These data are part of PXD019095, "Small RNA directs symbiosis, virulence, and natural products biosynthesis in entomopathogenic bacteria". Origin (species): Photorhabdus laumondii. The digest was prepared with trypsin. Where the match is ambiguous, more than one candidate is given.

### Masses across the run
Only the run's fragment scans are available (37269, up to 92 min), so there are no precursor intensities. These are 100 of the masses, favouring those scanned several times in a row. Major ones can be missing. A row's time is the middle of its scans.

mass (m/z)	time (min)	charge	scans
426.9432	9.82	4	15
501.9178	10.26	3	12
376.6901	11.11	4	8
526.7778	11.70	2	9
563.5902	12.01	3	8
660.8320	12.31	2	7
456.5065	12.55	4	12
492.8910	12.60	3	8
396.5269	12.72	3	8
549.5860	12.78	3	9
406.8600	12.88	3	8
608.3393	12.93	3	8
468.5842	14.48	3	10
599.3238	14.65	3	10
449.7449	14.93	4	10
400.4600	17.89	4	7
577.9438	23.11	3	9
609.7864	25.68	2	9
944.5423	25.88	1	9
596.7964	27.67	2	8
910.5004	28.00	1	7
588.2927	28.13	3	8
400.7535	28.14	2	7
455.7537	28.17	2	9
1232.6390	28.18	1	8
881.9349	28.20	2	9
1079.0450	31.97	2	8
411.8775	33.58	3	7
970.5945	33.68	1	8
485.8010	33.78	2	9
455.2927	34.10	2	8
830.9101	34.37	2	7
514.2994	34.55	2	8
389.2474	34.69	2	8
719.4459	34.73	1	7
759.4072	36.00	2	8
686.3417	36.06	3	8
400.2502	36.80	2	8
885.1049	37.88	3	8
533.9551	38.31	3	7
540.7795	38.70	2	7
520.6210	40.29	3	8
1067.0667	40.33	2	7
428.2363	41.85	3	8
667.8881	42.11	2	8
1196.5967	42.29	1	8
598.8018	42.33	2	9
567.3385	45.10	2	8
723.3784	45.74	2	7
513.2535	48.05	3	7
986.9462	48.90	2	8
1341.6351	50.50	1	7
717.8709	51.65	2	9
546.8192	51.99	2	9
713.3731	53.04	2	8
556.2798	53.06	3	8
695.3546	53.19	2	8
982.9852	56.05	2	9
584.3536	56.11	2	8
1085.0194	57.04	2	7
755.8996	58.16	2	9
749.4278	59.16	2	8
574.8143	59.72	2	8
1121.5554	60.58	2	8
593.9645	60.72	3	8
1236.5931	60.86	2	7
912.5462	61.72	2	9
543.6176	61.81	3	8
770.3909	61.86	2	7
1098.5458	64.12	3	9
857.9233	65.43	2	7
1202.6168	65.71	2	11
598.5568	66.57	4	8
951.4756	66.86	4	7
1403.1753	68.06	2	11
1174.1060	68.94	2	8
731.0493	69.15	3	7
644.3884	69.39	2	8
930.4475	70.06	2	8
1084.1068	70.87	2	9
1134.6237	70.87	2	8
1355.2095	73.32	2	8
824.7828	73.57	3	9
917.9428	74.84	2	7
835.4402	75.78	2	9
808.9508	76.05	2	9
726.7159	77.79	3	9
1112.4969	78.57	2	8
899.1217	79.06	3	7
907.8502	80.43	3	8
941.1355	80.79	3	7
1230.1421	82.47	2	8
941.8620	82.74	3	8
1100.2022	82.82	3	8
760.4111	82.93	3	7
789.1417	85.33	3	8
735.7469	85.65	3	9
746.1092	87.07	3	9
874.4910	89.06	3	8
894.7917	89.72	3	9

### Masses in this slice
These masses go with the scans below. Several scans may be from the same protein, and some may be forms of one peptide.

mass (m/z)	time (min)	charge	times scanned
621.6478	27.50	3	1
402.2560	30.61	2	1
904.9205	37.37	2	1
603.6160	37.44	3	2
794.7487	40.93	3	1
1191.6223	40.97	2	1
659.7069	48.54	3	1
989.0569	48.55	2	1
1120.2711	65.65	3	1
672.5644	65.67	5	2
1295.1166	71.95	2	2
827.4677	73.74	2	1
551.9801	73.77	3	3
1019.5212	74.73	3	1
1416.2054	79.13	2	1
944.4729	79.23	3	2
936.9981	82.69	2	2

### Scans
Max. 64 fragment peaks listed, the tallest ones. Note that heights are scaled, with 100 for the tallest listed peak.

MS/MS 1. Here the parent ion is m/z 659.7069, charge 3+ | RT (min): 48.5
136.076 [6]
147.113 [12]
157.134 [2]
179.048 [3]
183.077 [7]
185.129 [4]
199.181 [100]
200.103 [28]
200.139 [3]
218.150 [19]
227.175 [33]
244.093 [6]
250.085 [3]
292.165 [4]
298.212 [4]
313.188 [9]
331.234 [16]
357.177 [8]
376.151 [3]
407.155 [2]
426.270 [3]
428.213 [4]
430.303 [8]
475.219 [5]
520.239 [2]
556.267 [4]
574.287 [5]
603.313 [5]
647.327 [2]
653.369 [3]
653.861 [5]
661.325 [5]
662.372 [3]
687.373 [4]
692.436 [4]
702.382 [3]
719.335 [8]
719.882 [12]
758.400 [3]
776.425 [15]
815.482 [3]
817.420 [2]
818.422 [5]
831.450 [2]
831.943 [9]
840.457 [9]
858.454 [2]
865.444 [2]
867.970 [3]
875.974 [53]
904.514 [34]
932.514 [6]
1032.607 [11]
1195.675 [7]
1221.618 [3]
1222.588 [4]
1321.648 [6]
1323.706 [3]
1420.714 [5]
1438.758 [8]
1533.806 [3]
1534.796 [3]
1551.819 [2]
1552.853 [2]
Best match: LIAQIDQYKPDYVVLAK (prob. 0.99)
Source protein: Formyltetrahydrofolate deformylase (purU, A0A6L9JV61)
Peak assignments:
136.076 [6] = imm Y
147.113 [12] = y1
157.134 [2] = internal IA-CO
179.048 [3] = ?
183.077 [7] = ?
185.129 [4] = internal IA
199.181 [100] = a2
200.103 [28] = internal AQ
200.139 [3] = y2-H2O
218.150 [19] = y2
227.175 [33] = b2
244.093 [6] = internal DQ
250.085 [3] = ?
292.165 [4] = internal YK
298.212 [4] = b3
313.188 [9] = internal IAQ
331.234 [16] = y3
357.177 [8] = internal QID
376.151 [3] = internal PDY
407.155 [2] = internal DQY
426.270 [3] = b4
428.213 [4] = internal AQID
430.303 [8] = y4
475.219 [5] = internal PDYV
520.239 [2] = internal IDQY
556.267 [4] = ?
574.287 [5] = internal PDYVV
603.313 [5] = ?
647.327 [2] = ?
653.369 [3] = y11-H2O++
653.861 [5] = y11-NH3++
661.325 [5] = ?
662.372 [3] = y11++
687.373 [4] = internal PDYVVL
692.436 [4] = y6
702.382 [3] = ?
719.335 [8] = ?
719.882 [12] = y12++
758.400 [3] = ?
776.425 [15] = y13++
815.482 [3] = ?
817.420 [2] = ?
818.422 [5] = ?
831.450 [2] = y14-H2O++
831.943 [9] = y14-NH3++
840.457 [9] = y14++
858.454 [2] = ?
865.444 [2] = ?
867.970 [3] = ?
875.974 [53] = y15++
904.514 [34] = y8
932.514 [6] = y16++
1032.607 [11] = y9
1195.675 [7] = y10
1221.618 [3] = ?
1222.588 [4] = ?
1321.648 [6] = ?
1323.706 [3] = ?
1420.714 [5] = ?
1438.758 [8] = y12
1533.806 [3] = ?
1534.796 [3] = ?
1551.819 [2] = ?
1552.853 [2] = ?

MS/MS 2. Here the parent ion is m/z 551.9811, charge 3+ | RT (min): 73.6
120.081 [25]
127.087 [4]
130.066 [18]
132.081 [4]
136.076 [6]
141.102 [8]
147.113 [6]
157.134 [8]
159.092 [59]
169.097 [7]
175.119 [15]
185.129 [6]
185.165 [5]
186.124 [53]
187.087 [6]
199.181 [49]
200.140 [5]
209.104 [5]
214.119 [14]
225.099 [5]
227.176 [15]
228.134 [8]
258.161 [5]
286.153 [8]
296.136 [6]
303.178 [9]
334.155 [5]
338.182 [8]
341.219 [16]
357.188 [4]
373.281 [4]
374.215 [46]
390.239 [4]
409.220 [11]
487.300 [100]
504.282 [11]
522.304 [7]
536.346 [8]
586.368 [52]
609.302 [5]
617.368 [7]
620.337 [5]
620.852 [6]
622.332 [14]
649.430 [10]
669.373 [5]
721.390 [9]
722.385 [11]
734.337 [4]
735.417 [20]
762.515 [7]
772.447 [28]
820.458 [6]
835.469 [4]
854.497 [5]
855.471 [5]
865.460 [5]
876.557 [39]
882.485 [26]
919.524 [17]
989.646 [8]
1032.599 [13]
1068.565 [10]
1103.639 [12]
Best match: NVLSHALFWVLAQR (prob. 0.99)
Source protein: Formyltetrahydrofolate deformylase (purU, A0A6L9JV61)
Peak assignments:
120.081 [25] = imm F
127.087 [4] = ?
130.066 [18] = ?
132.081 [4] = ?
136.076 [6] = ?
141.102 [8] = ?
147.113 [6] = ?
157.134 [8] = internal AL-CO
159.092 [59] = imm W
169.097 [7] = ?
175.119 [15] = y1
185.129 [6] = internal AL
185.165 [5] = ?
186.124 [53] = a2
187.087 [6] = ?
199.181 [49] = ?
200.140 [5] = ?
209.104 [5] = internal HA
214.119 [14] = b2
225.099 [5] = internal SH
227.176 [15] = ?
228.134 [8] = ?
258.161 [5] = ?
286.153 [8] = y2-NH3
296.136 [6] = internal SHA
303.178 [9] = y2
334.155 [5] = internal FW
338.182 [8] = internal LSH
341.219 [16] = ?
357.188 [4] = y3-NH3
373.281 [4] = ?
374.215 [46] = y3
390.239 [4] = ?
409.220 [11] = internal LSHA
487.300 [100] = y4
504.282 [11] = ?
522.304 [7] = ?
536.346 [8] = ?
586.368 [52] = y5
609.302 [5] = ?
617.368 [7] = ?
620.337 [5] = ?
620.852 [6] = y10++
622.332 [14] = b6
649.430 [10] = ?
669.373 [5] = ?
721.390 [9] = ?
722.385 [11] = ?
734.337 [4] = ?
735.417 [20] = b7
762.515 [7] = ?
772.447 [28] = y6
820.458 [6] = ?
835.469 [4] = ?
854.497 [5] = a8
855.471 [5] = ?
865.460 [5] = b8-NH3
876.557 [39] = ?
882.485 [26] = b8
919.524 [17] = y7
989.646 [8] = ?
1032.599 [13] = y8
1068.565 [10] = b9
1103.639 [12] = y9

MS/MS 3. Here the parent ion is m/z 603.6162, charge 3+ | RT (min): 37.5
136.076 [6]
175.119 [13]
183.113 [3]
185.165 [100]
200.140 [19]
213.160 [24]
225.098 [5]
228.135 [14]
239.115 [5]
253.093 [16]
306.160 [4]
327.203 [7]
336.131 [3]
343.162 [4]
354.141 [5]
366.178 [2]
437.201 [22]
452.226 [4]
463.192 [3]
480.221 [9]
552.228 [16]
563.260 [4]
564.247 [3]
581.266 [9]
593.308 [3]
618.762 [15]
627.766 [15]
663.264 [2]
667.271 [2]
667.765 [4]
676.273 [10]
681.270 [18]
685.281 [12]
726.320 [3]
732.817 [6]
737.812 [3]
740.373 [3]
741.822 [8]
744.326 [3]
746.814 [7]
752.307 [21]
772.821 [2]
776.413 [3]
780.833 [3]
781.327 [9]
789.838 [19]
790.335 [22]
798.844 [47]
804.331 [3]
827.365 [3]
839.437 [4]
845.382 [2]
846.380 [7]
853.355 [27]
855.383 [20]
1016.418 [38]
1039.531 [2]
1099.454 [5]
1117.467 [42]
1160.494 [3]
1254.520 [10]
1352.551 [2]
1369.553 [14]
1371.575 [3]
Best match: VINIDHTYTAEDMMR (prob. 0.99)
Source protein: Formyltetrahydrofolate deformylase (purU, A0A6L9JV61)
Peak assignments:
136.076 [6] = imm Y
175.119 [13] = y1
183.113 [3] = ?
185.165 [100] = a2
200.140 [19] = internal IN-CO
213.160 [24] = b2
225.098 [5] = internal DH-CO
228.135 [14] = internal IN
239.115 [5] = internal HT
253.093 [16] = internal DH
306.160 [4] = y2
327.203 [7] = b3
336.131 [3] = internal DHT-H2O
343.162 [4] = internal NID
354.141 [5] = internal DHT
366.178 [2] = internal IDH
437.201 [22] = y3
452.226 [4] = ?
463.192 [3] = ?
480.221 [9] = internal NIDH
552.228 [16] = y4
563.260 [4] = ?
564.247 [3] = ?
581.266 [9] = ?
593.308 [3] = ?
618.762 [15] = y10-H2O++
627.766 [15] = y10++
663.264 [2] = y5-H2O
667.271 [2] = ?
667.765 [4] = ?
676.273 [10] = y11-H2O++
681.270 [18] = y5
685.281 [12] = y11++
726.320 [3] = ?
732.817 [6] = y12-H2O++
737.812 [3] = ?
740.373 [3] = ?
741.822 [8] = y12++
744.326 [3] = ?
746.814 [7] = ?
752.307 [21] = y6
772.821 [2] = ?
776.413 [3] = ?
780.833 [3] = ?
781.327 [9] = ?
789.838 [19] = y13-H2O++
790.335 [22] = y13-NH3++
798.844 [47] = y13++
804.331 [3] = ?
827.365 [3] = ?
839.437 [4] = ?
845.382 [2] = ?
846.380 [7] = y14-H2O++
853.355 [27] = y7
855.383 [20] = y14++
1016.418 [38] = y8
1039.531 [2] = b9-H2O
1099.454 [5] = y9-H2O
1117.467 [42] = y9
1160.494 [3] = ?
1254.520 [10] = y10
1352.551 [2] = ?
1369.553 [14] = y11
1371.575 [3] = ?

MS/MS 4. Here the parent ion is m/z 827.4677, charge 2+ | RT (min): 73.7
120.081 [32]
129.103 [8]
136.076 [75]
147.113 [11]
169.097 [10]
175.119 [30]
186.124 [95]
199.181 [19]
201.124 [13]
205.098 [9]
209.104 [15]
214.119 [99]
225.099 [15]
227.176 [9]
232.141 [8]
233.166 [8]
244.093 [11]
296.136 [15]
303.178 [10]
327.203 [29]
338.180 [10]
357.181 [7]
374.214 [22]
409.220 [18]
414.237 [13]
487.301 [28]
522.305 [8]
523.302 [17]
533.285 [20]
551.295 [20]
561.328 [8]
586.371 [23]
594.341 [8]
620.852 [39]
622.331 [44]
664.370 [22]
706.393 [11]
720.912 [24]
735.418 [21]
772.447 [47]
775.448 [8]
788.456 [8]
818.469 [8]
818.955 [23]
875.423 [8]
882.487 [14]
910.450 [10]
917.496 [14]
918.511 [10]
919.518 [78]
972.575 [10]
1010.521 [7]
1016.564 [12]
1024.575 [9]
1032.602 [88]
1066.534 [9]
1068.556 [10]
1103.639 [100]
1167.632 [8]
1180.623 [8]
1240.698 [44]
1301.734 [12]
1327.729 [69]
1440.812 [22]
Same neutral mass as scan 2, at another charge and at about the same time. Recurring here: scan 2's y3, y4, y5, y6, y7, y8, y9 and y10++.
Best match: NVLSHALFWVLAQR (prob. 0.99)
Source protein: Formyltetrahydrofolate deformylase (purU, A0A6L9JV61)
Peak assignments:
120.081 [32] = imm F
129.103 [8] = ?
136.076 [75] = ?
147.113 [11] = ?
169.097 [10] = ?
175.119 [30] = y1
186.124 [95] = a2
199.181 [19] = ?
201.124 [13] = internal LS
205.098 [9] = ?
209.104 [15] = internal HA
214.119 [99] = b2
225.099 [15] = internal SH
227.176 [9] = ?
232.141 [8] = ?
233.166 [8] = ?
244.093 [11] = ?
296.136 [15] = internal SHA
303.178 [10] = y2
327.203 [29] = b3
338.180 [10] = internal LSH
357.181 [7] = ?
374.214 [22] = y3
409.220 [18] = internal LSHA
414.237 [13] = b4
487.301 [28] = y4
522.305 [8] = ?
523.302 [17] = a5
533.285 [20] = b5-H2O
551.295 [20] = b5
561.328 [8] = ?
586.371 [23] = y5
594.341 [8] = a6
620.852 [39] = y10++
622.331 [44] = b6
664.370 [22] = y11++
706.393 [11] = ?
720.912 [24] = y12++
735.418 [21] = b7
772.447 [47] = y6
775.448 [8] = ?
788.456 [8] = ?
818.469 [8] = precursor-H2O++
818.955 [23] = precursor-NH3++
875.423 [8] = ?
882.487 [14] = b8
910.450 [10] = ?
917.496 [14] = ?
918.511 [10] = ?
919.518 [78] = y7
972.575 [10] = ?
1010.521 [7] = ?
1016.564 [12] = ?
1024.575 [9] = ?
1032.602 [88] = y8
1066.534 [9] = ?
1068.556 [10] = b9
1103.639 [100] = y9
1167.632 [8] = b10
1180.623 [8] = ?
1240.698 [44] = y10
1301.734 [12] = ?
1327.729 [69] = y11
1440.812 [22] = y12

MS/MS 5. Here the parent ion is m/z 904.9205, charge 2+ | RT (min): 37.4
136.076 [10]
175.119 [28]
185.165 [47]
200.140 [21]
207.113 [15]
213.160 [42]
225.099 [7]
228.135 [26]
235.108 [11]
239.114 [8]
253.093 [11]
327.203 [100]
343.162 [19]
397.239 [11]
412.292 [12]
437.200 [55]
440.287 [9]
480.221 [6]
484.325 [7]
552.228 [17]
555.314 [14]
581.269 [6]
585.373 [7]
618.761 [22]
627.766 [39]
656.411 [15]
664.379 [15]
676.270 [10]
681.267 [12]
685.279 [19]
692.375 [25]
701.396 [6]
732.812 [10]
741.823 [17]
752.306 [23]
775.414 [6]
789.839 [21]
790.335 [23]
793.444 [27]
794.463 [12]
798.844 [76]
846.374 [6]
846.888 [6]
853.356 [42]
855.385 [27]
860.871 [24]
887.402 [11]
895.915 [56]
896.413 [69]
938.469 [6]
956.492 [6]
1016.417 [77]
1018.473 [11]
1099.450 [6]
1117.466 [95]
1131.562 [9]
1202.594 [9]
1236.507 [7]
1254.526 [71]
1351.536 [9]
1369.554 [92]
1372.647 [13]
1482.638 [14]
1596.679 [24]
Same neutral mass as scan 3, at another charge and at about the same time. The peaks in common include that scan's y9, y10, y10++, y11, y11++, y12++, y13++ and y14++.
Best match: VINIDHTYTAEDMMR (prob. 0.99)
Source protein: Formyltetrahydrofolate deformylase (purU, A0A6L9JV61)
Peak assignments:
136.076 [10] = imm Y
175.119 [28] = y1
185.165 [47] = a2
200.140 [21] = internal IN-CO
207.113 [15] = ?
213.160 [42] = b2
225.099 [7] = internal DH-CO
228.135 [26] = internal IN
235.108 [11] = ?
239.114 [8] = internal HT
253.093 [11] = internal DH
327.203 [100] = b3
343.162 [19] = internal NID
397.239 [11] = ?
412.292 [12] = a4
437.200 [55] = y3
440.287 [9] = b4
480.221 [6] = internal NIDH
484.325 [7] = ?
552.228 [17] = y4
555.314 [14] = b5
581.269 [6] = ?
585.373 [7] = ?
618.761 [22] = y10-H2O++
627.766 [39] = y10++
656.411 [15] = ?
664.379 [15] = a6
676.270 [10] = y11-H2O++
681.267 [12] = y5
685.279 [19] = y11++
692.375 [25] = b6
701.396 [6] = ?
732.812 [10] = y12-H2O++
741.823 [17] = y12++
752.306 [23] = y6
775.414 [6] = b7-H2O
789.839 [21] = y13-H2O++
790.335 [23] = y13-NH3++
793.444 [27] = ?
794.463 [12] = ?
798.844 [76] = y13++
846.374 [6] = y14-H2O++
846.888 [6] = y14-H2O++ isotope
853.356 [42] = y7
855.385 [27] = y14++
860.871 [24] = ?
887.402 [11] = ?
895.915 [56] = precursor-H2O++
896.413 [69] = precursor-NH3++
938.469 [6] = b8-H2O
956.492 [6] = b8
1016.417 [77] = y8
1018.473 [11] = ?
1099.450 [6] = y9-H2O
1117.466 [95] = y9
1131.562 [9] = ?
1202.594 [9] = ?
1236.507 [7] = y10-H2O
1254.526 [71] = y10
1351.536 [9] = y11-H2O
1369.554 [92] = y11
1372.647 [13] = b12
1482.638 [14] = y12
1596.679 [24] = y13

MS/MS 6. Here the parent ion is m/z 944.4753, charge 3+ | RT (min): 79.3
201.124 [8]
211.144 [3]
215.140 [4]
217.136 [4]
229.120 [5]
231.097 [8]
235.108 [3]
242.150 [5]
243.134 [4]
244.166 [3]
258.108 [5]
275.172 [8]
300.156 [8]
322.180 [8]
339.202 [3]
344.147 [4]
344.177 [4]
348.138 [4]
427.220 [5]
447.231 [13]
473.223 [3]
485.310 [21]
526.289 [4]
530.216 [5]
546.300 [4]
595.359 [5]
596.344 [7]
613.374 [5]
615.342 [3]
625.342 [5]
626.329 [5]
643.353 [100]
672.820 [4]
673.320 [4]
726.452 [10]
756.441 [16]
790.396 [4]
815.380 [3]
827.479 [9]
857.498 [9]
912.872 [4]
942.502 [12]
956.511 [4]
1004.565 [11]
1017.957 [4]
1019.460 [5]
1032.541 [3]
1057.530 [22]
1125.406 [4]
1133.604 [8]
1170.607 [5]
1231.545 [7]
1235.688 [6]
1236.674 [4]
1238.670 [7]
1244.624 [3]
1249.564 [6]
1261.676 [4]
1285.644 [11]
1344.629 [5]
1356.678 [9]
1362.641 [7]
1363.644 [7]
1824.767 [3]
Best match: TELEGIFNDETLLADLDDALPVGSQR (prob. 0.99)
Source protein: Formyltetrahydrofolate deformylase (purU, A0A6L9JV61)
Peak assignments:
201.124 [8] = internal DL-CO
211.144 [3] = internal LP
215.140 [4] = internal TL
217.136 [4] = ?
229.120 [5] = internal DL
231.097 [8] = b2
235.108 [3] = ?
242.150 [5] = ?
243.134 [4] = internal EL
244.166 [3] = ?
258.108 [5] = ?
275.172 [8] = ?
300.156 [8] = internal LEG
322.180 [8] = y6++
339.202 [3] = ?
344.147 [4] = internal DLD
344.177 [4] = b3
348.138 [4] = ?
427.220 [5] = ?
447.231 [13] = y4
473.223 [3] = b4
485.310 [21] = ?
526.289 [4] = ?
530.216 [5] = ?
546.300 [4] = y5
595.359 [5] = ?
596.344 [7] = ?
613.374 [5] = ?
615.342 [3] = ?
625.342 [5] = ?
626.329 [5] = y6-NH3
643.353 [100] = ?
672.820 [4] = ?
673.320 [4] = ?
726.452 [10] = ?
756.441 [16] = y7
790.396 [4] = b7
815.380 [3] = ?
827.479 [9] = y8
857.498 [9] = ?
912.872 [4] = ?
942.502 [12] = y9
956.511 [4] = ?
1004.565 [11] = ?
1017.957 [4] = ?
1019.460 [5] = b9
1032.541 [3] = ?
1057.530 [22] = y10
1125.406 [4] = ?
1133.604 [8] = ?
1170.607 [5] = y11
1231.545 [7] = b11-H2O
1235.688 [6] = ?
1236.674 [4] = ?
1238.670 [7] = ?
1244.624 [3] = y23++
1249.564 [6] = b11
1261.676 [4] = ?
1285.644 [11] = y12
1344.629 [5] = b12-H2O
1356.678 [9] = y13
1362.641 [7] = b12
1363.644 [7] = b12 isotope
1824.767 [3] = ?

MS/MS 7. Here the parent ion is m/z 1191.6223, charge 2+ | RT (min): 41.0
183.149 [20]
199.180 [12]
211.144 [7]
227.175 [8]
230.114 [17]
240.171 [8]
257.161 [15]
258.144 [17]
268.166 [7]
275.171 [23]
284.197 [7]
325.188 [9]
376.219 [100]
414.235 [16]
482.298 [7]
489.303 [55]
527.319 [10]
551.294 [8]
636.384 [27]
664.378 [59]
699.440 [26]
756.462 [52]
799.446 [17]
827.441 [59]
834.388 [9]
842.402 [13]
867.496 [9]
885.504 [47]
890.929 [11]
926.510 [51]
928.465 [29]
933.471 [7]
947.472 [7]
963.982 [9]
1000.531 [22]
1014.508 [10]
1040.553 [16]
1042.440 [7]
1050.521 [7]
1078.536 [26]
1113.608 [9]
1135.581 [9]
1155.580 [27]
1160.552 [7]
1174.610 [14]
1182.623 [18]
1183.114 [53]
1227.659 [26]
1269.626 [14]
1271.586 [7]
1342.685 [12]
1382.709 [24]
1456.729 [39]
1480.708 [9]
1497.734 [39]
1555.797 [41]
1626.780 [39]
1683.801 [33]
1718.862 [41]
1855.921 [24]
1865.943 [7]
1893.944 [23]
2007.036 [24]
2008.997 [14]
Best match: IIGATAHYVNDNLDEGPIITQK (prob. 0.99)
Source protein: Formyltetrahydrofolate deformylase (purU, A0A6L9JV61)
Peak assignments:
183.149 [20] = internal PI-CO
199.180 [12] = a2
211.144 [7] = internal PI
227.175 [8] = b2
230.114 [17] = internal TQ
240.171 [8] = ?
257.161 [15] = y2-H2O
258.144 [17] = y2-NH3
268.166 [7] = internal GPI
275.171 [23] = y2
284.197 [7] = b3
325.188 [9] = ?
376.219 [100] = y3
414.235 [16] = ?
482.298 [7] = ?
489.303 [55] = y4
527.319 [10] = b6
551.294 [8] = ?
636.384 [27] = a7
664.378 [59] = b7
699.440 [26] = y6
756.462 [52] = y7
799.446 [17] = a8
827.441 [59] = b8
834.388 [9] = ?
842.402 [13] = b16++
867.496 [9] = y8-H2O
885.504 [47] = y8
890.929 [11] = b17++
926.510 [51] = b9
928.465 [29] = y16++
933.471 [7] = ?
947.472 [7] = b18++
963.982 [9] = y17++
1000.531 [22] = y9
1014.508 [10] = y18++
1040.553 [16] = b10
1042.440 [7] = ?
1050.521 [7] = ?
1078.536 [26] = y20++
1113.608 [9] = y10
1135.581 [9] = ?
1155.580 [27] = b11
1160.552 [7] = ?
1174.610 [14] = ?
1182.623 [18] = precursor-H2O++
1183.114 [53] = precursor-NH3++
1227.659 [26] = y11
1269.626 [14] = b12
1271.586 [7] = ?
1342.685 [12] = y12
1382.709 [24] = b13
1456.729 [39] = y13
1480.708 [9] = b14-NH3
1497.734 [39] = b14
1555.797 [41] = y14
1626.780 [39] = b15
1683.801 [33] = b16
1718.862 [41] = y15
1855.921 [24] = y16
1865.943 [7] = a18
1893.944 [23] = b18
2007.036 [24] = b19
2008.997 [14] = ?

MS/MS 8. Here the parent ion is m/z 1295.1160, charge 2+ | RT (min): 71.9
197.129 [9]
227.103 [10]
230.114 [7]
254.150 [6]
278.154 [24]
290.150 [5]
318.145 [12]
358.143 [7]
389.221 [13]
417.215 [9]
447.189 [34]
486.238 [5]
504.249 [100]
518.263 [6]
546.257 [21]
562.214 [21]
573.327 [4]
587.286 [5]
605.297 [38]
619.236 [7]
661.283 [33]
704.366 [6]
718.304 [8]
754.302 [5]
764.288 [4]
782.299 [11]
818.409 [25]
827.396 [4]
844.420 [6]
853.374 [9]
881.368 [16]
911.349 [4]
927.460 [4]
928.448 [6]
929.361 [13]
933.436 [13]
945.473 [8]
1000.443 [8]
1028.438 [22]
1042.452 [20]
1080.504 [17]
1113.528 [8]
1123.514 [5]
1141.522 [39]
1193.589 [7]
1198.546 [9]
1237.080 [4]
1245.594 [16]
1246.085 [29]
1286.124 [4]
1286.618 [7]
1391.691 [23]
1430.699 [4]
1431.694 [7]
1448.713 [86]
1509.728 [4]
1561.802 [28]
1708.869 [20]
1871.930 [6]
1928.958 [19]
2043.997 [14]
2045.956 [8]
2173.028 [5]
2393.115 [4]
Best match: no reliable match

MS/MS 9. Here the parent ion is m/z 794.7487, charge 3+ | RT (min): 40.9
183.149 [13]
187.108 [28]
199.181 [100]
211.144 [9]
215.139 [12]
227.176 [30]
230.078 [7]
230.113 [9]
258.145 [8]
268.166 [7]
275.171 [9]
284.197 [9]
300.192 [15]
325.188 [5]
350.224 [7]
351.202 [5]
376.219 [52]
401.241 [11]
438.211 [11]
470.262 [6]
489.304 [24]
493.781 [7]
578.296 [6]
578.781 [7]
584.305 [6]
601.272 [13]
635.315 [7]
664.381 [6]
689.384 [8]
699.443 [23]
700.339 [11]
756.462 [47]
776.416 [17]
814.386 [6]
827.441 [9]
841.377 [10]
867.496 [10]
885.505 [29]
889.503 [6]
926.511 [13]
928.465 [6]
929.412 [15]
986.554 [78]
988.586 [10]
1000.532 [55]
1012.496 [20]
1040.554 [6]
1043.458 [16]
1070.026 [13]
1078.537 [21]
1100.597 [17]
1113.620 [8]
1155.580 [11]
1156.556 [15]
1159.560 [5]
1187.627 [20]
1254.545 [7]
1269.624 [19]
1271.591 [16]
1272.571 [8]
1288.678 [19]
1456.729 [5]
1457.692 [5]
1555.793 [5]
Same neutral mass as scan 7, in a different charge state and at about the same time. Shared peaks include that scan's y7, y8, y9, y10, y13, y14, y16++ and y20++.
Best match: IIGATAHYVNDNLDEGPIITQK (prob. 0.99)
Source protein: Formyltetrahydrofolate deformylase (purU, A0A6L9JV61)
Peak assignments:
183.149 [13] = internal PI-CO
187.108 [28] = ?
199.181 [100] = a2
211.144 [9] = internal PI
215.139 [12] = internal IT
227.176 [30] = b2
230.078 [7] = internal ND
230.113 [9] = internal TQ
258.145 [8] = y2-NH3
268.166 [7] = internal GPI
275.171 [9] = y2
284.197 [9] = b3
300.192 [15] = ?
325.188 [5] = ?
350.224 [7] = y6++
351.202 [5] = ?
376.219 [52] = y3
401.241 [11] = ?
438.211 [11] = ?
470.262 [6] = ?
489.304 [24] = y4
493.781 [7] = ?
578.296 [6] = b11++
578.781 [7] = ?
584.305 [6] = ?
601.272 [13] = ?
635.315 [7] = b12++
664.381 [6] = b7
689.384 [8] = ?
699.443 [23] = y6
700.339 [11] = ?
756.462 [47] = y7
776.416 [17] = ?
814.386 [6] = ?
827.441 [9] = b8
841.377 [10] = ?
867.496 [10] = y8-H2O
885.505 [29] = y8
889.503 [6] = ?
926.511 [13] = b9
928.465 [6] = y16++
929.412 [15] = ?
986.554 [78] = ?
988.586 [10] = ?
1000.532 [55] = y9
1012.496 [20] = ?
1040.554 [6] = b10
1043.458 [16] = ?
1070.026 [13] = y20-NH3++
1078.537 [21] = y20++
1100.597 [17] = ?
1113.620 [8] = y10
1155.580 [11] = b11
1156.556 [15] = ?
1159.560 [5] = ?
1187.627 [20] = ?
1254.545 [7] = ?
1269.624 [19] = b12
1271.591 [16] = ?
1272.571 [8] = ?
1288.678 [19] = ?
1456.729 [5] = y13
1457.692 [5] = ?
1555.793 [5] = y14

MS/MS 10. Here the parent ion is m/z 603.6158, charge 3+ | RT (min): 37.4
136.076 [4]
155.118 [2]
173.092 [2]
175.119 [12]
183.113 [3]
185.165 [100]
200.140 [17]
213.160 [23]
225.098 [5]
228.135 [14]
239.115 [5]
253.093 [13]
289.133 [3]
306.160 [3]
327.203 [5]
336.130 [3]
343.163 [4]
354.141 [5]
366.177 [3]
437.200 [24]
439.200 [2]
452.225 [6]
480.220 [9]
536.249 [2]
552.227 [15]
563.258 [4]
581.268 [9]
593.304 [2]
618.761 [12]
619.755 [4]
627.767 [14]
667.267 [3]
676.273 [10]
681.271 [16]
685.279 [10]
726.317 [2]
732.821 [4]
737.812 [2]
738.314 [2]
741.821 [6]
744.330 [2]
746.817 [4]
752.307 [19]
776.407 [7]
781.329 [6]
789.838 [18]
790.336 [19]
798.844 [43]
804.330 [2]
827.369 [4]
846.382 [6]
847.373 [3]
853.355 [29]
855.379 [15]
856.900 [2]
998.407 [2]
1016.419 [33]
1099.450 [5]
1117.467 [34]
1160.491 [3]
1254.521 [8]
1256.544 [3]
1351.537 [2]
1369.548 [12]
The same neutral mass as scan 5, in a different charge state and at about the same time. The peaks in common include scan 5's y9, y10, y10++, y11, y11++, y12++, y13++ and y14++.
Best match: VINIDHTYTAEDMMR (prob. 0.99)
Source protein: Formyltetrahydrofolate deformylase (purU, A0A6L9JV61)
Peak assignments:
136.076 [4] = imm Y
155.118 [2] = ?
173.092 [2] = internal TA
175.119 [12] = y1
183.113 [3] = ?
185.165 [100] = a2
200.140 [17] = internal IN-CO
213.160 [23] = b2
225.098 [5] = internal DH-CO
228.135 [14] = internal IN
239.115 [5] = internal HT
253.093 [13] = internal DH
289.133 [3] = y2-NH3
306.160 [3] = y2
327.203 [5] = b3
336.130 [3] = internal DHT-H2O
343.163 [4] = internal NID
354.141 [5] = internal DHT
366.177 [3] = internal IDH
437.200 [24] = y3
439.200 [2] = ?
452.225 [6] = ?
480.220 [9] = internal NIDH
536.249 [2] = ?
552.227 [15] = y4
563.258 [4] = ?
581.268 [9] = ?
593.304 [2] = ?
618.761 [12] = y10-H2O++
619.755 [4] = ?
627.767 [14] = y10++
667.267 [3] = ?
676.273 [10] = y11-H2O++
681.271 [16] = y5
685.279 [10] = y11++
726.317 [2] = ?
732.821 [4] = y12-H2O++
737.812 [2] = ?
738.314 [2] = ?
741.821 [6] = y12++
744.330 [2] = ?
746.817 [4] = ?
752.307 [19] = y6
776.407 [7] = ?
781.329 [6] = ?
789.838 [18] = y13-H2O++
790.336 [19] = y13-NH3++
798.844 [43] = y13++
804.330 [2] = ?
827.369 [4] = ?
846.382 [6] = y14-H2O++
847.373 [3] = ?
853.355 [29] = y7
855.379 [15] = y14++
856.900 [2] = ?
998.407 [2] = y8-H2O
1016.419 [33] = y8
1099.450 [5] = y9-H2O
1117.467 [34] = y9
1160.491 [3] = ?
1254.521 [8] = y10
1256.544 [3] = ?
1351.537 [2] = y11-H2O
1369.548 [12] = y11

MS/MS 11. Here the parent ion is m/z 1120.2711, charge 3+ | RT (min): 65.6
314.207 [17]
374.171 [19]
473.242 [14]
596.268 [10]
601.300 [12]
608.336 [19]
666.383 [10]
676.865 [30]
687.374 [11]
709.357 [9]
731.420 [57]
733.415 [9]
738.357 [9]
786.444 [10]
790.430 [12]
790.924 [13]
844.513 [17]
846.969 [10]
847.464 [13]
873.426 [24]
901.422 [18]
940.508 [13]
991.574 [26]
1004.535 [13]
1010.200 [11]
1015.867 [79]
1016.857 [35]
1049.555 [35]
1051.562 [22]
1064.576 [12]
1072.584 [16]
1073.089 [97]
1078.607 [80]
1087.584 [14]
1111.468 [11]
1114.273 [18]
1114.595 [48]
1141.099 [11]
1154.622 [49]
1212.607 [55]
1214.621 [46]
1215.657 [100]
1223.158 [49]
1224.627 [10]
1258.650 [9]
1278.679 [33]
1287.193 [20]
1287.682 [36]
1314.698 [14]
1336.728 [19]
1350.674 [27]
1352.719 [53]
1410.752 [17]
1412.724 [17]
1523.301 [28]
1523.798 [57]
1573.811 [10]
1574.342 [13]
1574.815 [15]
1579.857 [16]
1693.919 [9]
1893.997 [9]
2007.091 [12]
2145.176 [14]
Best match: VLTPEFVQHYPNQIINIHHSFLPAFIGAR (prob. 0.99)
Source protein: Formyltetrahydrofolate deformylase (purU, A0A6L9JV61)
Peak assignments:
314.207 [17] = b3
374.171 [19] = internal PEF
473.242 [14] = internal PEFV
596.268 [10] = ?
601.300 [12] = internal PEFVQ
608.336 [19] = y11++
666.383 [10] = ?
676.865 [30] = y12++
687.374 [11] = b6
709.357 [9] = ?
731.420 [57] = y7
733.415 [9] = y13++
738.357 [9] = internal PEFVQH
786.444 [10] = b7
790.430 [12] = y14++
790.924 [13] = y14++ isotope
844.513 [17] = y8
846.969 [10] = y15++
847.464 [13] = y15++ isotope
873.426 [24] = ?
901.422 [18] = ?
940.508 [13] = ?
991.574 [26] = y9
1004.535 [13] = ?
1010.200 [11] = ?
1015.867 [79] = y26+++
1016.857 [35] = ?
1049.555 [35] = y27+++
1051.562 [22] = b9
1064.576 [12] = y19-NH3++
1072.584 [16] = b18++
1073.089 [97] = y19++
1078.607 [80] = y10
1087.584 [14] = ?
1111.468 [11] = ?
1114.273 [18] = precursor-H2O+++
1114.595 [48] = precursor-NH3+++
1141.099 [11] = b19++
1154.622 [49] = y20++
1212.607 [55] = ?
1214.621 [46] = b10
1215.657 [100] = y11
1223.158 [49] = y21++
1224.627 [10] = ?
1258.650 [9] = ?
1278.679 [33] = y22-NH3++
1287.193 [20] = y22++
1287.682 [36] = y22++ isotope
1314.698 [14] = b22++
1336.728 [19] = y23++
1350.674 [27] = ?
1352.719 [53] = y12
1410.752 [17] = ?
1412.724 [17] = ?
1523.301 [28] = y26++
1523.798 [57] = y26++ isotope
1573.811 [10] = y27++
1574.342 [13] = ?
1574.815 [15] = ?
1579.857 [16] = y14
1693.919 [9] = ?
1893.997 [9] = b16
2007.091 [12] = b17
2145.176 [14] = y19

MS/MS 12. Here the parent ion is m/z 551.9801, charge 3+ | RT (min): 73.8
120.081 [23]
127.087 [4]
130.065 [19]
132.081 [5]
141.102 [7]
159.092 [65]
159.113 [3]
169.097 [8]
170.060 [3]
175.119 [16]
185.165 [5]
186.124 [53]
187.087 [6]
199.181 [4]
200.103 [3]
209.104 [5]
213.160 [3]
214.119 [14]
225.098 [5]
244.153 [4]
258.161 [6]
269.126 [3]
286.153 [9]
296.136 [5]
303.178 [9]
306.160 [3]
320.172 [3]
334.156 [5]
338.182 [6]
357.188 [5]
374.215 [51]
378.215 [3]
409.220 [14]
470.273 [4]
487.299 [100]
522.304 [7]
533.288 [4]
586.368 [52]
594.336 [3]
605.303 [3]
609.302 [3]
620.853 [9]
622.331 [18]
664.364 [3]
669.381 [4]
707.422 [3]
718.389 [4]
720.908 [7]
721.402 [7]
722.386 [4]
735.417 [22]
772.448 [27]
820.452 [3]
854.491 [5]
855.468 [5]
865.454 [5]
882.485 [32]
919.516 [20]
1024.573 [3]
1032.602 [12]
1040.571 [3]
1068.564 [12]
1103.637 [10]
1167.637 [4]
Same neutral mass as scan 4, at another charge and at about the same time. Shared peaks include scan 4's y5, y6, y7, y8, y9, y10++, y11++ and y12++.
Best match: NVLSHALFWVLAQR (prob. 0.99)
Source protein: Formyltetrahydrofolate deformylase (purU, A0A6L9JV61)
Peak assignments:
120.081 [23] = imm F
127.087 [4] = ?
130.065 [19] = ?
132.081 [5] = ?
141.102 [7] = ?
159.092 [65] = imm W
159.113 [3] = ?
169.097 [8] = ?
170.060 [3] = ?
175.119 [16] = y1
185.165 [5] = internal VL-CO
186.124 [53] = a2
187.087 [6] = ?
199.181 [4] = ?
200.103 [3] = internal AQ
209.104 [5] = internal HA
213.160 [3] = internal VL
214.119 [14] = b2
225.098 [5] = internal SH
244.153 [4] = y4++
258.161 [6] = ?
269.126 [3] = ?
286.153 [9] = y2-NH3
296.136 [5] = internal SHA
303.178 [9] = y2
306.160 [3] = internal FW-CO
320.172 [3] = internal LSH-H2O
334.156 [5] = internal FW
338.182 [6] = internal LSH
357.188 [5] = y3-NH3
374.215 [51] = y3
378.215 [3] = y6-NH3++
409.220 [14] = internal LSHA
470.273 [4] = y4-NH3
487.299 [100] = y4
522.304 [7] = ?
533.288 [4] = b5-H2O
586.368 [52] = y5
594.336 [3] = a6
605.303 [3] = b6-NH3
609.302 [3] = ?
620.853 [9] = y10++
622.331 [18] = b6
664.364 [3] = y11++
669.381 [4] = ?
707.422 [3] = a7
718.389 [4] = b7-NH3
720.908 [7] = y12++
721.402 [7] = y12++ isotope
722.386 [4] = ?
735.417 [22] = b7
772.448 [27] = y6
820.452 [3] = ?
854.491 [5] = a8
855.468 [5] = ?
865.454 [5] = b8-NH3
882.485 [32] = b8
919.516 [20] = y7
1024.573 [3] = ?
1032.602 [12] = y8
1040.571 [3] = a9
1068.564 [12] = b9
1103.637 [10] = y9
1167.637 [4] = b10

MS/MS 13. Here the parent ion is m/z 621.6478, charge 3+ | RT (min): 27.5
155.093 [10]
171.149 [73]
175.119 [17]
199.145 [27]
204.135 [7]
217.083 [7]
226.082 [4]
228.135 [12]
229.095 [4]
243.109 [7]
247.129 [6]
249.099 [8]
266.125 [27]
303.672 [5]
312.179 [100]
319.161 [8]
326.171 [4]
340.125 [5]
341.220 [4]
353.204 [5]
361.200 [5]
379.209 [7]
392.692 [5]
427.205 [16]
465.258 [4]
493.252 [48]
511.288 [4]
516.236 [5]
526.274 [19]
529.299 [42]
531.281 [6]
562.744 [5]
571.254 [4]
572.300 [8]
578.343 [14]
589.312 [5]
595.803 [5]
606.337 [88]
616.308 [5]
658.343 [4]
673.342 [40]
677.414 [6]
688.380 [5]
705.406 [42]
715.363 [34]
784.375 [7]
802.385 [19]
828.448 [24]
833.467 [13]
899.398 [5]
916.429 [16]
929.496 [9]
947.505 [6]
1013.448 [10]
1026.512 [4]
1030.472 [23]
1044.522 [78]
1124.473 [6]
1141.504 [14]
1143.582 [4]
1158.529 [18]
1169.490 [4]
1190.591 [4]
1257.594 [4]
Best match: HQLNIVQNNEFVDHR (prob. 0.99)
Source protein: Formyltetrahydrofolate deformylase (purU, A0A6L9JV61)
Peak assignments:
155.093 [10] = ?
171.149 [73] = ?
175.119 [17] = y1
199.145 [27] = ?
204.135 [7] = ?
217.083 [7] = ?
226.082 [4] = ?
228.135 [12] = internal LN
229.095 [4] = internal NN
243.109 [7] = internal QN
247.129 [6] = b4++
249.099 [8] = b2-NH3
266.125 [27] = b2
303.672 [5] = b5++
312.179 [100] = y2
319.161 [8] = ?
326.171 [4] = ?
340.125 [5] = ?
341.220 [4] = internal LNI
353.204 [5] = b6++
361.200 [5] = b3-H2O
379.209 [7] = b3
392.692 [5] = y6-H2O++
427.205 [16] = y3
465.258 [4] = a4
493.252 [48] = b4
511.288 [4] = ?
516.236 [5] = ?
526.274 [19] = y4
529.299 [42] = ?
531.281 [6] = b9++
562.744 [5] = ?
571.254 [4] = y9-NH3++
572.300 [8] = ?
578.343 [14] = a5
589.312 [5] = b5-NH3
595.803 [5] = b10++
606.337 [88] = b5
616.308 [5] = ?
658.343 [4] = ?
673.342 [40] = y5
677.414 [6] = a6
688.380 [5] = b6-NH3
705.406 [42] = b6
715.363 [34] = ?
784.375 [7] = y6-H2O
802.385 [19] = y6
828.448 [24] = ?
833.467 [13] = b7
899.398 [5] = y7-NH3
916.429 [16] = y7
929.496 [9] = b8-H2O
947.505 [6] = b8
1013.448 [10] = y8-NH3
1026.512 [4] = ?
1030.472 [23] = y8
1044.522 [78] = b9-NH3
1124.473 [6] = ?
1141.504 [14] = y9-NH3
1143.582 [4] = ?
1158.529 [18] = y9
1169.490 [4] = ?
1190.591 [4] = b10
1257.594 [4] = y10

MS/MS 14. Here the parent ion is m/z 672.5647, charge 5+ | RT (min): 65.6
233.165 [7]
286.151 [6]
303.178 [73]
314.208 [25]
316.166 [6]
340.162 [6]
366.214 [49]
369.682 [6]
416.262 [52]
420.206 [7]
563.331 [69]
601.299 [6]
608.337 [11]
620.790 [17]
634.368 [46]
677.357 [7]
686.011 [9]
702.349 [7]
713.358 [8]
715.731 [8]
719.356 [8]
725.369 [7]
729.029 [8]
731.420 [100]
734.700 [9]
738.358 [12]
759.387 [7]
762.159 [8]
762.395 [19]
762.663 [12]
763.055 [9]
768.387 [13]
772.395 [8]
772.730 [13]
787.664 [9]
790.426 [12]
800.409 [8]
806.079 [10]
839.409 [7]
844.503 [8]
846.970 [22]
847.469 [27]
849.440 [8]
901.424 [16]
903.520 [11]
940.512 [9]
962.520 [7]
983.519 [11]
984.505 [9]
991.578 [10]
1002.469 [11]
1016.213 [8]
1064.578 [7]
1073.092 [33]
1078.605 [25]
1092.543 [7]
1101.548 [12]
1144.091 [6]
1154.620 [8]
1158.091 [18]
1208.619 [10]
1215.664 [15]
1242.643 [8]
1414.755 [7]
The same neutral mass as scan 11, in a different charge state and at about the same time. Shared peaks include that scan's y9, y10, y11, y11++, y14++, y15++, y19++ and y20++.
Best match: VLTPEFVQHYPNQIINIHHSFLPAFIGAR (prob. 0.99)
Source protein: Formyltetrahydrofolate deformylase (purU, A0A6L9JV61)
Peak assignments:
233.165 [7] = ?
286.151 [6] = y3-NH3
303.178 [73] = y3
314.208 [25] = b3
316.166 [6] = internal PAF
340.162 [6] = internal PNQ
366.214 [49] = y7++
369.682 [6] = ?
416.262 [52] = y4
420.206 [7] = ?
563.331 [69] = y5
601.299 [6] = internal PEFVQ
608.337 [11] = y11++
620.790 [17] = ?
634.368 [46] = y6
677.357 [7] = ?
686.011 [9] = ?
702.349 [7] = ?
713.358 [8] = b12++
715.731 [8] = y19+++
719.356 [8] = ?
725.369 [7] = ?
729.029 [8] = ?
731.420 [100] = y7
734.700 [9] = ?
738.358 [12] = internal PEFVQH
759.387 [7] = ?
762.159 [8] = ?
762.395 [19] = ?
762.663 [12] = ?
763.055 [9] = ?
768.387 [13] = b13-H2O++
772.395 [8] = ?
772.730 [13] = ?
787.664 [9] = ?
790.426 [12] = y14++
800.409 [8] = ?
806.079 [10] = ?
839.409 [7] = ?
844.503 [8] = y8
846.970 [22] = y15++
847.469 [27] = y15++ isotope
849.440 [8] = ?
901.424 [16] = ?
903.520 [11] = y16++
940.512 [9] = ?
962.520 [7] = ?
983.519 [11] = y25+++
984.505 [9] = ?
991.578 [10] = y9
1002.469 [11] = ?
1016.213 [8] = ?
1064.578 [7] = y19-NH3++
1073.092 [33] = y19++
1078.605 [25] = y10
1092.543 [7] = ?
1101.548 [12] = ?
1144.091 [6] = ?
1154.620 [8] = y20++
1158.091 [18] = ?
1208.619 [10] = ?
1215.664 [15] = y11
1242.643 [8] = ?
1414.755 [7] = ?

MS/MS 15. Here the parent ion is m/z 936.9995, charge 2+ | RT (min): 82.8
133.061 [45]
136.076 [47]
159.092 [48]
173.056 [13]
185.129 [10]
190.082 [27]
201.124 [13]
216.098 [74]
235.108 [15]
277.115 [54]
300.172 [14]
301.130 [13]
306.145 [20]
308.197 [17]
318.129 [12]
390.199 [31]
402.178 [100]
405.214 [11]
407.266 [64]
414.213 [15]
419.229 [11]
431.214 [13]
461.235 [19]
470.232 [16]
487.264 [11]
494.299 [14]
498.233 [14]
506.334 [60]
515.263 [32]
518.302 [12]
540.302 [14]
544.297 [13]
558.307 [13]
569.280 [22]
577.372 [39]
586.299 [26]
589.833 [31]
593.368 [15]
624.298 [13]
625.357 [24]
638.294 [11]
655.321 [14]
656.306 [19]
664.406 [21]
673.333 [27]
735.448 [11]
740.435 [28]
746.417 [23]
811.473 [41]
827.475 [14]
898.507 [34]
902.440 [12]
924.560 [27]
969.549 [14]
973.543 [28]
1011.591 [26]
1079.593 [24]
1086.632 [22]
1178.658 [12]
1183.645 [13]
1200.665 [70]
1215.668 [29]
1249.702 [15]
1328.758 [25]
Best match: no reliable match

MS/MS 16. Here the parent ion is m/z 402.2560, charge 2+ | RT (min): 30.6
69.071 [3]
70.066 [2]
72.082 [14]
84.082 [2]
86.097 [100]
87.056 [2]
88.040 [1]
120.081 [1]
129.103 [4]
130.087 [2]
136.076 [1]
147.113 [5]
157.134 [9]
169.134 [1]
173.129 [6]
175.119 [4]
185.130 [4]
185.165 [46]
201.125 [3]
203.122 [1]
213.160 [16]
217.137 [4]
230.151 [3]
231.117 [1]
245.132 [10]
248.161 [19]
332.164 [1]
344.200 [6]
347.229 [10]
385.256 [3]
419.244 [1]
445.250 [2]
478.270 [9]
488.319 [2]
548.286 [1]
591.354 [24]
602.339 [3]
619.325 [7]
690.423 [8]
Best match: IVIMVTK (prob. 0.99)
Source protein: Formyltetrahydrofolate deformylase (purU, A0A6L9JV61)
Peak assignments:
69.071 [3] = ?
70.066 [2] = ?
72.082 [14] = imm V
84.082 [2] = imm K-NH3
86.097 [100] = imm L/I
87.056 [2] = ?
88.040 [1] = ?
120.081 [1] = ?
129.103 [4] = y1-H2O
130.087 [2] = y1-NH3
136.076 [1] = ?
147.113 [5] = y1
157.134 [9] = ?
169.134 [1] = ?
173.129 [6] = internal VT-CO
175.119 [4] = ?
185.130 [4] = ?
185.165 [46] = a2
201.125 [3] = internal VT
203.122 [1] = internal MV-CO
213.160 [16] = b2
217.137 [4] = internal IM-CO
230.151 [3] = y2-H2O
231.117 [1] = internal MV
245.132 [10] = internal IM
248.161 [19] = y2
332.164 [1] = internal MVT
344.200 [6] = internal VIM
347.229 [10] = y3
385.256 [3] = ?
419.244 [1] = ?
445.250 [2] = internal IMVT
478.270 [9] = y4
488.319 [2] = ?
548.286 [1] = ?
591.354 [24] = y5
602.339 [3] = ?
619.325 [7] = ?
690.423 [8] = y6

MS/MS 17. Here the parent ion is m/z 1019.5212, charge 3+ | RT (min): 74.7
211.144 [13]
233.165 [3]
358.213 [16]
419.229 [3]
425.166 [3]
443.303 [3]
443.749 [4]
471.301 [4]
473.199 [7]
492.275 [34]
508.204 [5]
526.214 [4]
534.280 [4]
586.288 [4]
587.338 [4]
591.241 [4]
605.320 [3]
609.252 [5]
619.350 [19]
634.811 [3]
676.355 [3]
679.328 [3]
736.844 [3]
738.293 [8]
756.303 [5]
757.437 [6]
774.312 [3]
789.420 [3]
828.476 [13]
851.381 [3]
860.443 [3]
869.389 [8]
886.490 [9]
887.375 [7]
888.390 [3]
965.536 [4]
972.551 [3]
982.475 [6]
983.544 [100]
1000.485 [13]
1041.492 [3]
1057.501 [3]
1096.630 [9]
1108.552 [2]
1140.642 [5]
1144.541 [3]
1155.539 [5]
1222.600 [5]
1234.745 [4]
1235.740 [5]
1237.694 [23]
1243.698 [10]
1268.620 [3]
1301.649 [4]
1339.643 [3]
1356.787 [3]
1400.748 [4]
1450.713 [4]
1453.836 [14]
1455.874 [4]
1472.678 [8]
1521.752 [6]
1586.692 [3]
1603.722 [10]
Best match: none found

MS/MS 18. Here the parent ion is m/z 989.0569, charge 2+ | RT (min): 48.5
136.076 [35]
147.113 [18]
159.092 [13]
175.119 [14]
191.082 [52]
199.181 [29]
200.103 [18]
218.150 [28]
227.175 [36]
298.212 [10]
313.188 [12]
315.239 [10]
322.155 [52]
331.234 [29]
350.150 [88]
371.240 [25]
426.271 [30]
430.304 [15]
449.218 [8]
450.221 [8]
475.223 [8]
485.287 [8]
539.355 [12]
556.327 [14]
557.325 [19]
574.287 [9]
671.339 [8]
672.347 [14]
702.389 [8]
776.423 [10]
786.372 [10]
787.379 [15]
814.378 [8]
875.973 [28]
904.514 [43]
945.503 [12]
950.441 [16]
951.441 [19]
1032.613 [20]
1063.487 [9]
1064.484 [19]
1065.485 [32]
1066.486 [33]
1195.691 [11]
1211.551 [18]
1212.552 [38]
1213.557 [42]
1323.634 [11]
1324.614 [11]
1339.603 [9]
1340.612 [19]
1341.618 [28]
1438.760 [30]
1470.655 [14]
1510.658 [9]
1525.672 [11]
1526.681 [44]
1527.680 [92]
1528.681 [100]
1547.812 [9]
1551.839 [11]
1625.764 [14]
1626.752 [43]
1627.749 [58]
The same neutral mass as scan 1, at another charge and at about the same time. The peaks in common include that scan's y2, y3, y4, y8, y9, y12, y13++ and y15++.
Best match: LIAQIDQYKPDYVVLAK (prob. 0.99)
Source protein: Formyltetrahydrofolate deformylase (purU, A0A6L9JV61)
Peak assignments:
136.076 [35] = imm Y
147.113 [18] = y1
159.092 [13] = ?
175.119 [14] = ?
191.082 [52] = ?
199.181 [29] = a2
200.103 [18] = ?
218.150 [28] = y2
227.175 [36] = b2
298.212 [10] = b3
313.188 [12] = internal IAQ
315.239 [10] = ?
322.155 [52] = ?
331.234 [29] = y3
350.150 [88] = ?
371.240 [25] = ?
426.271 [30] = b4
430.304 [15] = y4
449.218 [8] = ?
450.221 [8] = ?
475.223 [8] = internal PDYV
485.287 [8] = ?
539.355 [12] = b5
556.327 [14] = ?
557.325 [19] = ?
574.287 [9] = internal PDYVV
671.339 [8] = ?
672.347 [14] = ?
702.389 [8] = ?
776.423 [10] = y13++
786.372 [10] = ?
787.379 [15] = ?
814.378 [8] = ?
875.973 [28] = y15++
904.514 [43] = y8
945.503 [12] = b8
950.441 [16] = ?
951.441 [19] = ?
1032.613 [20] = y9
1063.487 [9] = ?
1064.484 [19] = ?
1065.485 [32] = ?
1066.486 [33] = ?
1195.691 [11] = ?
1211.551 [18] = ?
1212.552 [38] = ?
1213.557 [42] = ?
1323.634 [11] = ?
1324.614 [11] = ?
1339.603 [9] = ?
1340.612 [19] = ?
1341.618 [28] = ?
1438.760 [30] = y12
1470.655 [14] = ?
1510.658 [9] = ?
1525.672 [11] = ?
1526.681 [44] = ?
1527.680 [92] = ?
1528.681 [100] = ?
1547.812 [9] = b13
1551.839 [11] = y13
1625.764 [14] = ?
1626.752 [43] = ?
1627.749 [58] = ?

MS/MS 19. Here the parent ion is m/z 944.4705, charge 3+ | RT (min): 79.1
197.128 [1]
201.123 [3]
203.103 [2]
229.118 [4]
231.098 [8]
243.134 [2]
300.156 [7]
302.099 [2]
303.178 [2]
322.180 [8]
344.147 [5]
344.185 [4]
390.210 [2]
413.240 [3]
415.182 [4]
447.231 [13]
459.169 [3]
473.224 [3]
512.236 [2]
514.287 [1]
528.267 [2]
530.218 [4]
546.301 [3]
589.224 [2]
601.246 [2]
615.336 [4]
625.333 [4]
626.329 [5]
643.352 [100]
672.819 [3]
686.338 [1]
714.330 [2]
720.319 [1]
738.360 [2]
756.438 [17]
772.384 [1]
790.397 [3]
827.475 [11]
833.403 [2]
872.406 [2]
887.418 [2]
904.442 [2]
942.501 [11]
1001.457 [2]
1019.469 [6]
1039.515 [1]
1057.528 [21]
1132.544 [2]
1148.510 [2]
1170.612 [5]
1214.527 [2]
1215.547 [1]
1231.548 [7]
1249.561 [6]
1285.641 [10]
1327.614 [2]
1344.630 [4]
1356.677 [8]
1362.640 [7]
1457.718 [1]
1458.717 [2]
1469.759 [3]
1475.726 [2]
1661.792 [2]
Same precursor as scan 6 and at about the same time. Shared peaks include that scan's y6++, y7, y8, y9, y10, y11, y12 and y13.
Best match: TELEGIFNDETLLADLDDALPVGSQR (prob. 0.99)
Source protein: Formyltetrahydrofolate deformylase (purU, A0A6L9JV61)
Peak assignments:
197.128 [1] = internal PV
201.123 [3] = internal DL-CO
203.103 [2] = a2
229.118 [4] = internal DL
231.098 [8] = b2
243.134 [2] = internal EL
300.156 [7] = internal LEG
302.099 [2] = internal DDA
303.178 [2] = y2
322.180 [8] = y6++
344.147 [5] = internal DLD
344.185 [4] = b3
390.210 [2] = y3
413.240 [3] = internal LEGI
415.182 [4] = internal ADLD
447.231 [13] = y4
459.169 [3] = internal DLDD
473.224 [3] = b4
512.236 [2] = b5-H2O
514.287 [1] = ?
528.267 [2] = ?
530.218 [4] = ?
546.301 [3] = y5
589.224 [2] = ?
601.246 [2] = ?
615.336 [4] = ?
625.333 [4] = ?
626.329 [5] = y6-NH3
643.352 [100] = ?
672.819 [3] = ?
686.338 [1] = ?
714.330 [2] = ?
720.319 [1] = ?
738.360 [2] = ?
756.438 [17] = y7
772.384 [1] = b7-H2O
790.397 [3] = b7
827.475 [11] = y8
833.403 [2] = ?
872.406 [2] = ?
887.418 [2] = b8-NH3
904.442 [2] = b8
942.501 [11] = y9
1001.457 [2] = b9-H2O
1019.469 [6] = b9
1039.515 [1] = y10-H2O
1057.528 [21] = y10
1132.544 [2] = ?
1148.510 [2] = b10
1170.612 [5] = y11
1214.527 [2] = ?
1215.547 [1] = ?
1231.548 [7] = b11-H2O
1249.561 [6] = b11
1285.641 [10] = y12
1327.614 [2] = ?
1344.630 [4] = b12-H2O
1356.677 [8] = y13
1362.640 [7] = b12
1457.718 [1] = b13-H2O
1458.717 [2] = b13-H2O isotope
1469.759 [3] = y14
1475.726 [2] = b13
1661.792 [2] = b15

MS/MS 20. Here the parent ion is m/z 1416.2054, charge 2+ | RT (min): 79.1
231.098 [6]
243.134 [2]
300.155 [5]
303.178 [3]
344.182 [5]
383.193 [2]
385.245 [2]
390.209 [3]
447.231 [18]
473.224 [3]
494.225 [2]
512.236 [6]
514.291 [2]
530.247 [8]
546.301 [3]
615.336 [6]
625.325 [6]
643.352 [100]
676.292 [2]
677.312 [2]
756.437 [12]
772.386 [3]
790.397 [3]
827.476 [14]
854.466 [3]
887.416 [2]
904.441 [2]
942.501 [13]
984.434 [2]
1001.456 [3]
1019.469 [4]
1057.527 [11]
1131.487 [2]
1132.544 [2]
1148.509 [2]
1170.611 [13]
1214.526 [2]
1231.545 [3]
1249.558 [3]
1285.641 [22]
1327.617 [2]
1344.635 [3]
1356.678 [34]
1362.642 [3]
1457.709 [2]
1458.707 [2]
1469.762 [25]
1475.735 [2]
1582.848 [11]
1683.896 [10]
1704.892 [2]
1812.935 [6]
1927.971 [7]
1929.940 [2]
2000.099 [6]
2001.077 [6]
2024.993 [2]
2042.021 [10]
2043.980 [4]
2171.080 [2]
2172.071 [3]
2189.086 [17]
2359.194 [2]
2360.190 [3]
Same neutral mass as scan 19, at another charge and at about the same time. Shared peaks include that scan's y7, y8, y9, y10, y11, y12, y13 and y14.
Best match: TELEGIFNDETLLADLDDALPVGSQR (prob. 0.99)
Source protein: Formyltetrahydrofolate deformylase (purU, A0A6L9JV61)
Peak assignments:
231.098 [6] = b2
243.134 [2] = internal EL
300.155 [5] = internal LEG
303.178 [3] = y2
344.182 [5] = b3
383.193 [2] = ?
385.245 [2] = ?
390.209 [3] = y3
447.231 [18] = y4
473.224 [3] = b4
494.225 [2] = ?
512.236 [6] = b5-H2O
514.291 [2] = ?
530.247 [8] = b5
546.301 [3] = y5
615.336 [6] = ?
625.325 [6] = b6-H2O
643.352 [100] = ?
676.292 [2] = ?
677.312 [2] = ?
756.437 [12] = y7
772.386 [3] = b7-H2O
790.397 [3] = b7
827.476 [14] = y8
854.466 [3] = ?
887.416 [2] = b8-NH3
904.441 [2] = b8
942.501 [13] = y9
984.434 [2] = ?
1001.456 [3] = b9-H2O
1019.469 [4] = b9
1057.527 [11] = y10
1131.487 [2] = b10-NH3
1132.544 [2] = ?
1148.509 [2] = b10
1170.611 [13] = y11
1214.526 [2] = ?
1231.545 [3] = b11-H2O
1249.558 [3] = b11
1285.641 [22] = y12
1327.617 [2] = ?
1344.635 [3] = b12-H2O
1356.678 [34] = y13
1362.642 [3] = b12
1457.709 [2] = b13-H2O
1458.707 [2] = b13-NH3
1469.762 [25] = y14
1475.735 [2] = b13
1582.848 [11] = y15
1683.896 [10] = y16
1704.892 [2] = ?
1812.935 [6] = y17
1927.971 [7] = y18
1929.940 [2] = ?
2000.099 [6] = ?
2001.077 [6] = ?
2024.993 [2] = y19-NH3
2042.021 [10] = y19
2043.980 [4] = ?
2171.080 [2] = ?
2172.071 [3] = ?
2189.086 [17] = ?
2359.194 [2] = y22
2360.190 [3] = y22 isotope

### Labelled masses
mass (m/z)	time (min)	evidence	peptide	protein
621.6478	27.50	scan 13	HQLNIVQNNEFVDHR	purU
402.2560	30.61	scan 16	IVIMVTK	purU
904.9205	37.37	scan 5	VINIDHTYTAEDMMR	purU
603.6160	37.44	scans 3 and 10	VINIDHTYTAEDMMR	purU
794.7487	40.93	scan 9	IIGATAHYVNDNLDEGPIITQK	purU
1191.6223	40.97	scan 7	IIGATAHYVNDNLDEGPIITQK	purU
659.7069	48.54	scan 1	LIAQIDQYKPDYVVLAK	purU
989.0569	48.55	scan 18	LIAQIDQYKPDYVVLAK	purU
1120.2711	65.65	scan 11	VLTPEFVQHYPNQIINIHHSFLPAFIGAR	purU
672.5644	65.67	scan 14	VLTPEFVQHYPNQIINIHHSFLPAFIGAR	purU
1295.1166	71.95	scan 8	unlabelled	-
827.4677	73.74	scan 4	NVLSHALFWVLAQR	purU
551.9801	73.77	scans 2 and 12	NVLSHALFWVLAQR	purU
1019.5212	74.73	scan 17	unlabelled	-
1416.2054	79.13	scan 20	TELEGIFNDETLLADLDDALPVGSQR	purU
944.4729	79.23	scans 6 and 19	TELEGIFNDETLLADLDDALPVGSQR	purU
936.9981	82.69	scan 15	unlabelled	-

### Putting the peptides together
- Scans 1, 2, 3, 4, 5, 6, 7, 9, 10, 11, 12, 13, 14, 16, 18, 19 and 20: 8 peptides of Formyltetrahydrofolate deformylase (purU, A0A6L9JV61). These scans cover residues 32-46, 54-79, 89-95, 154-170, 174-202, 214-250 and 258-271 of its 282 residues.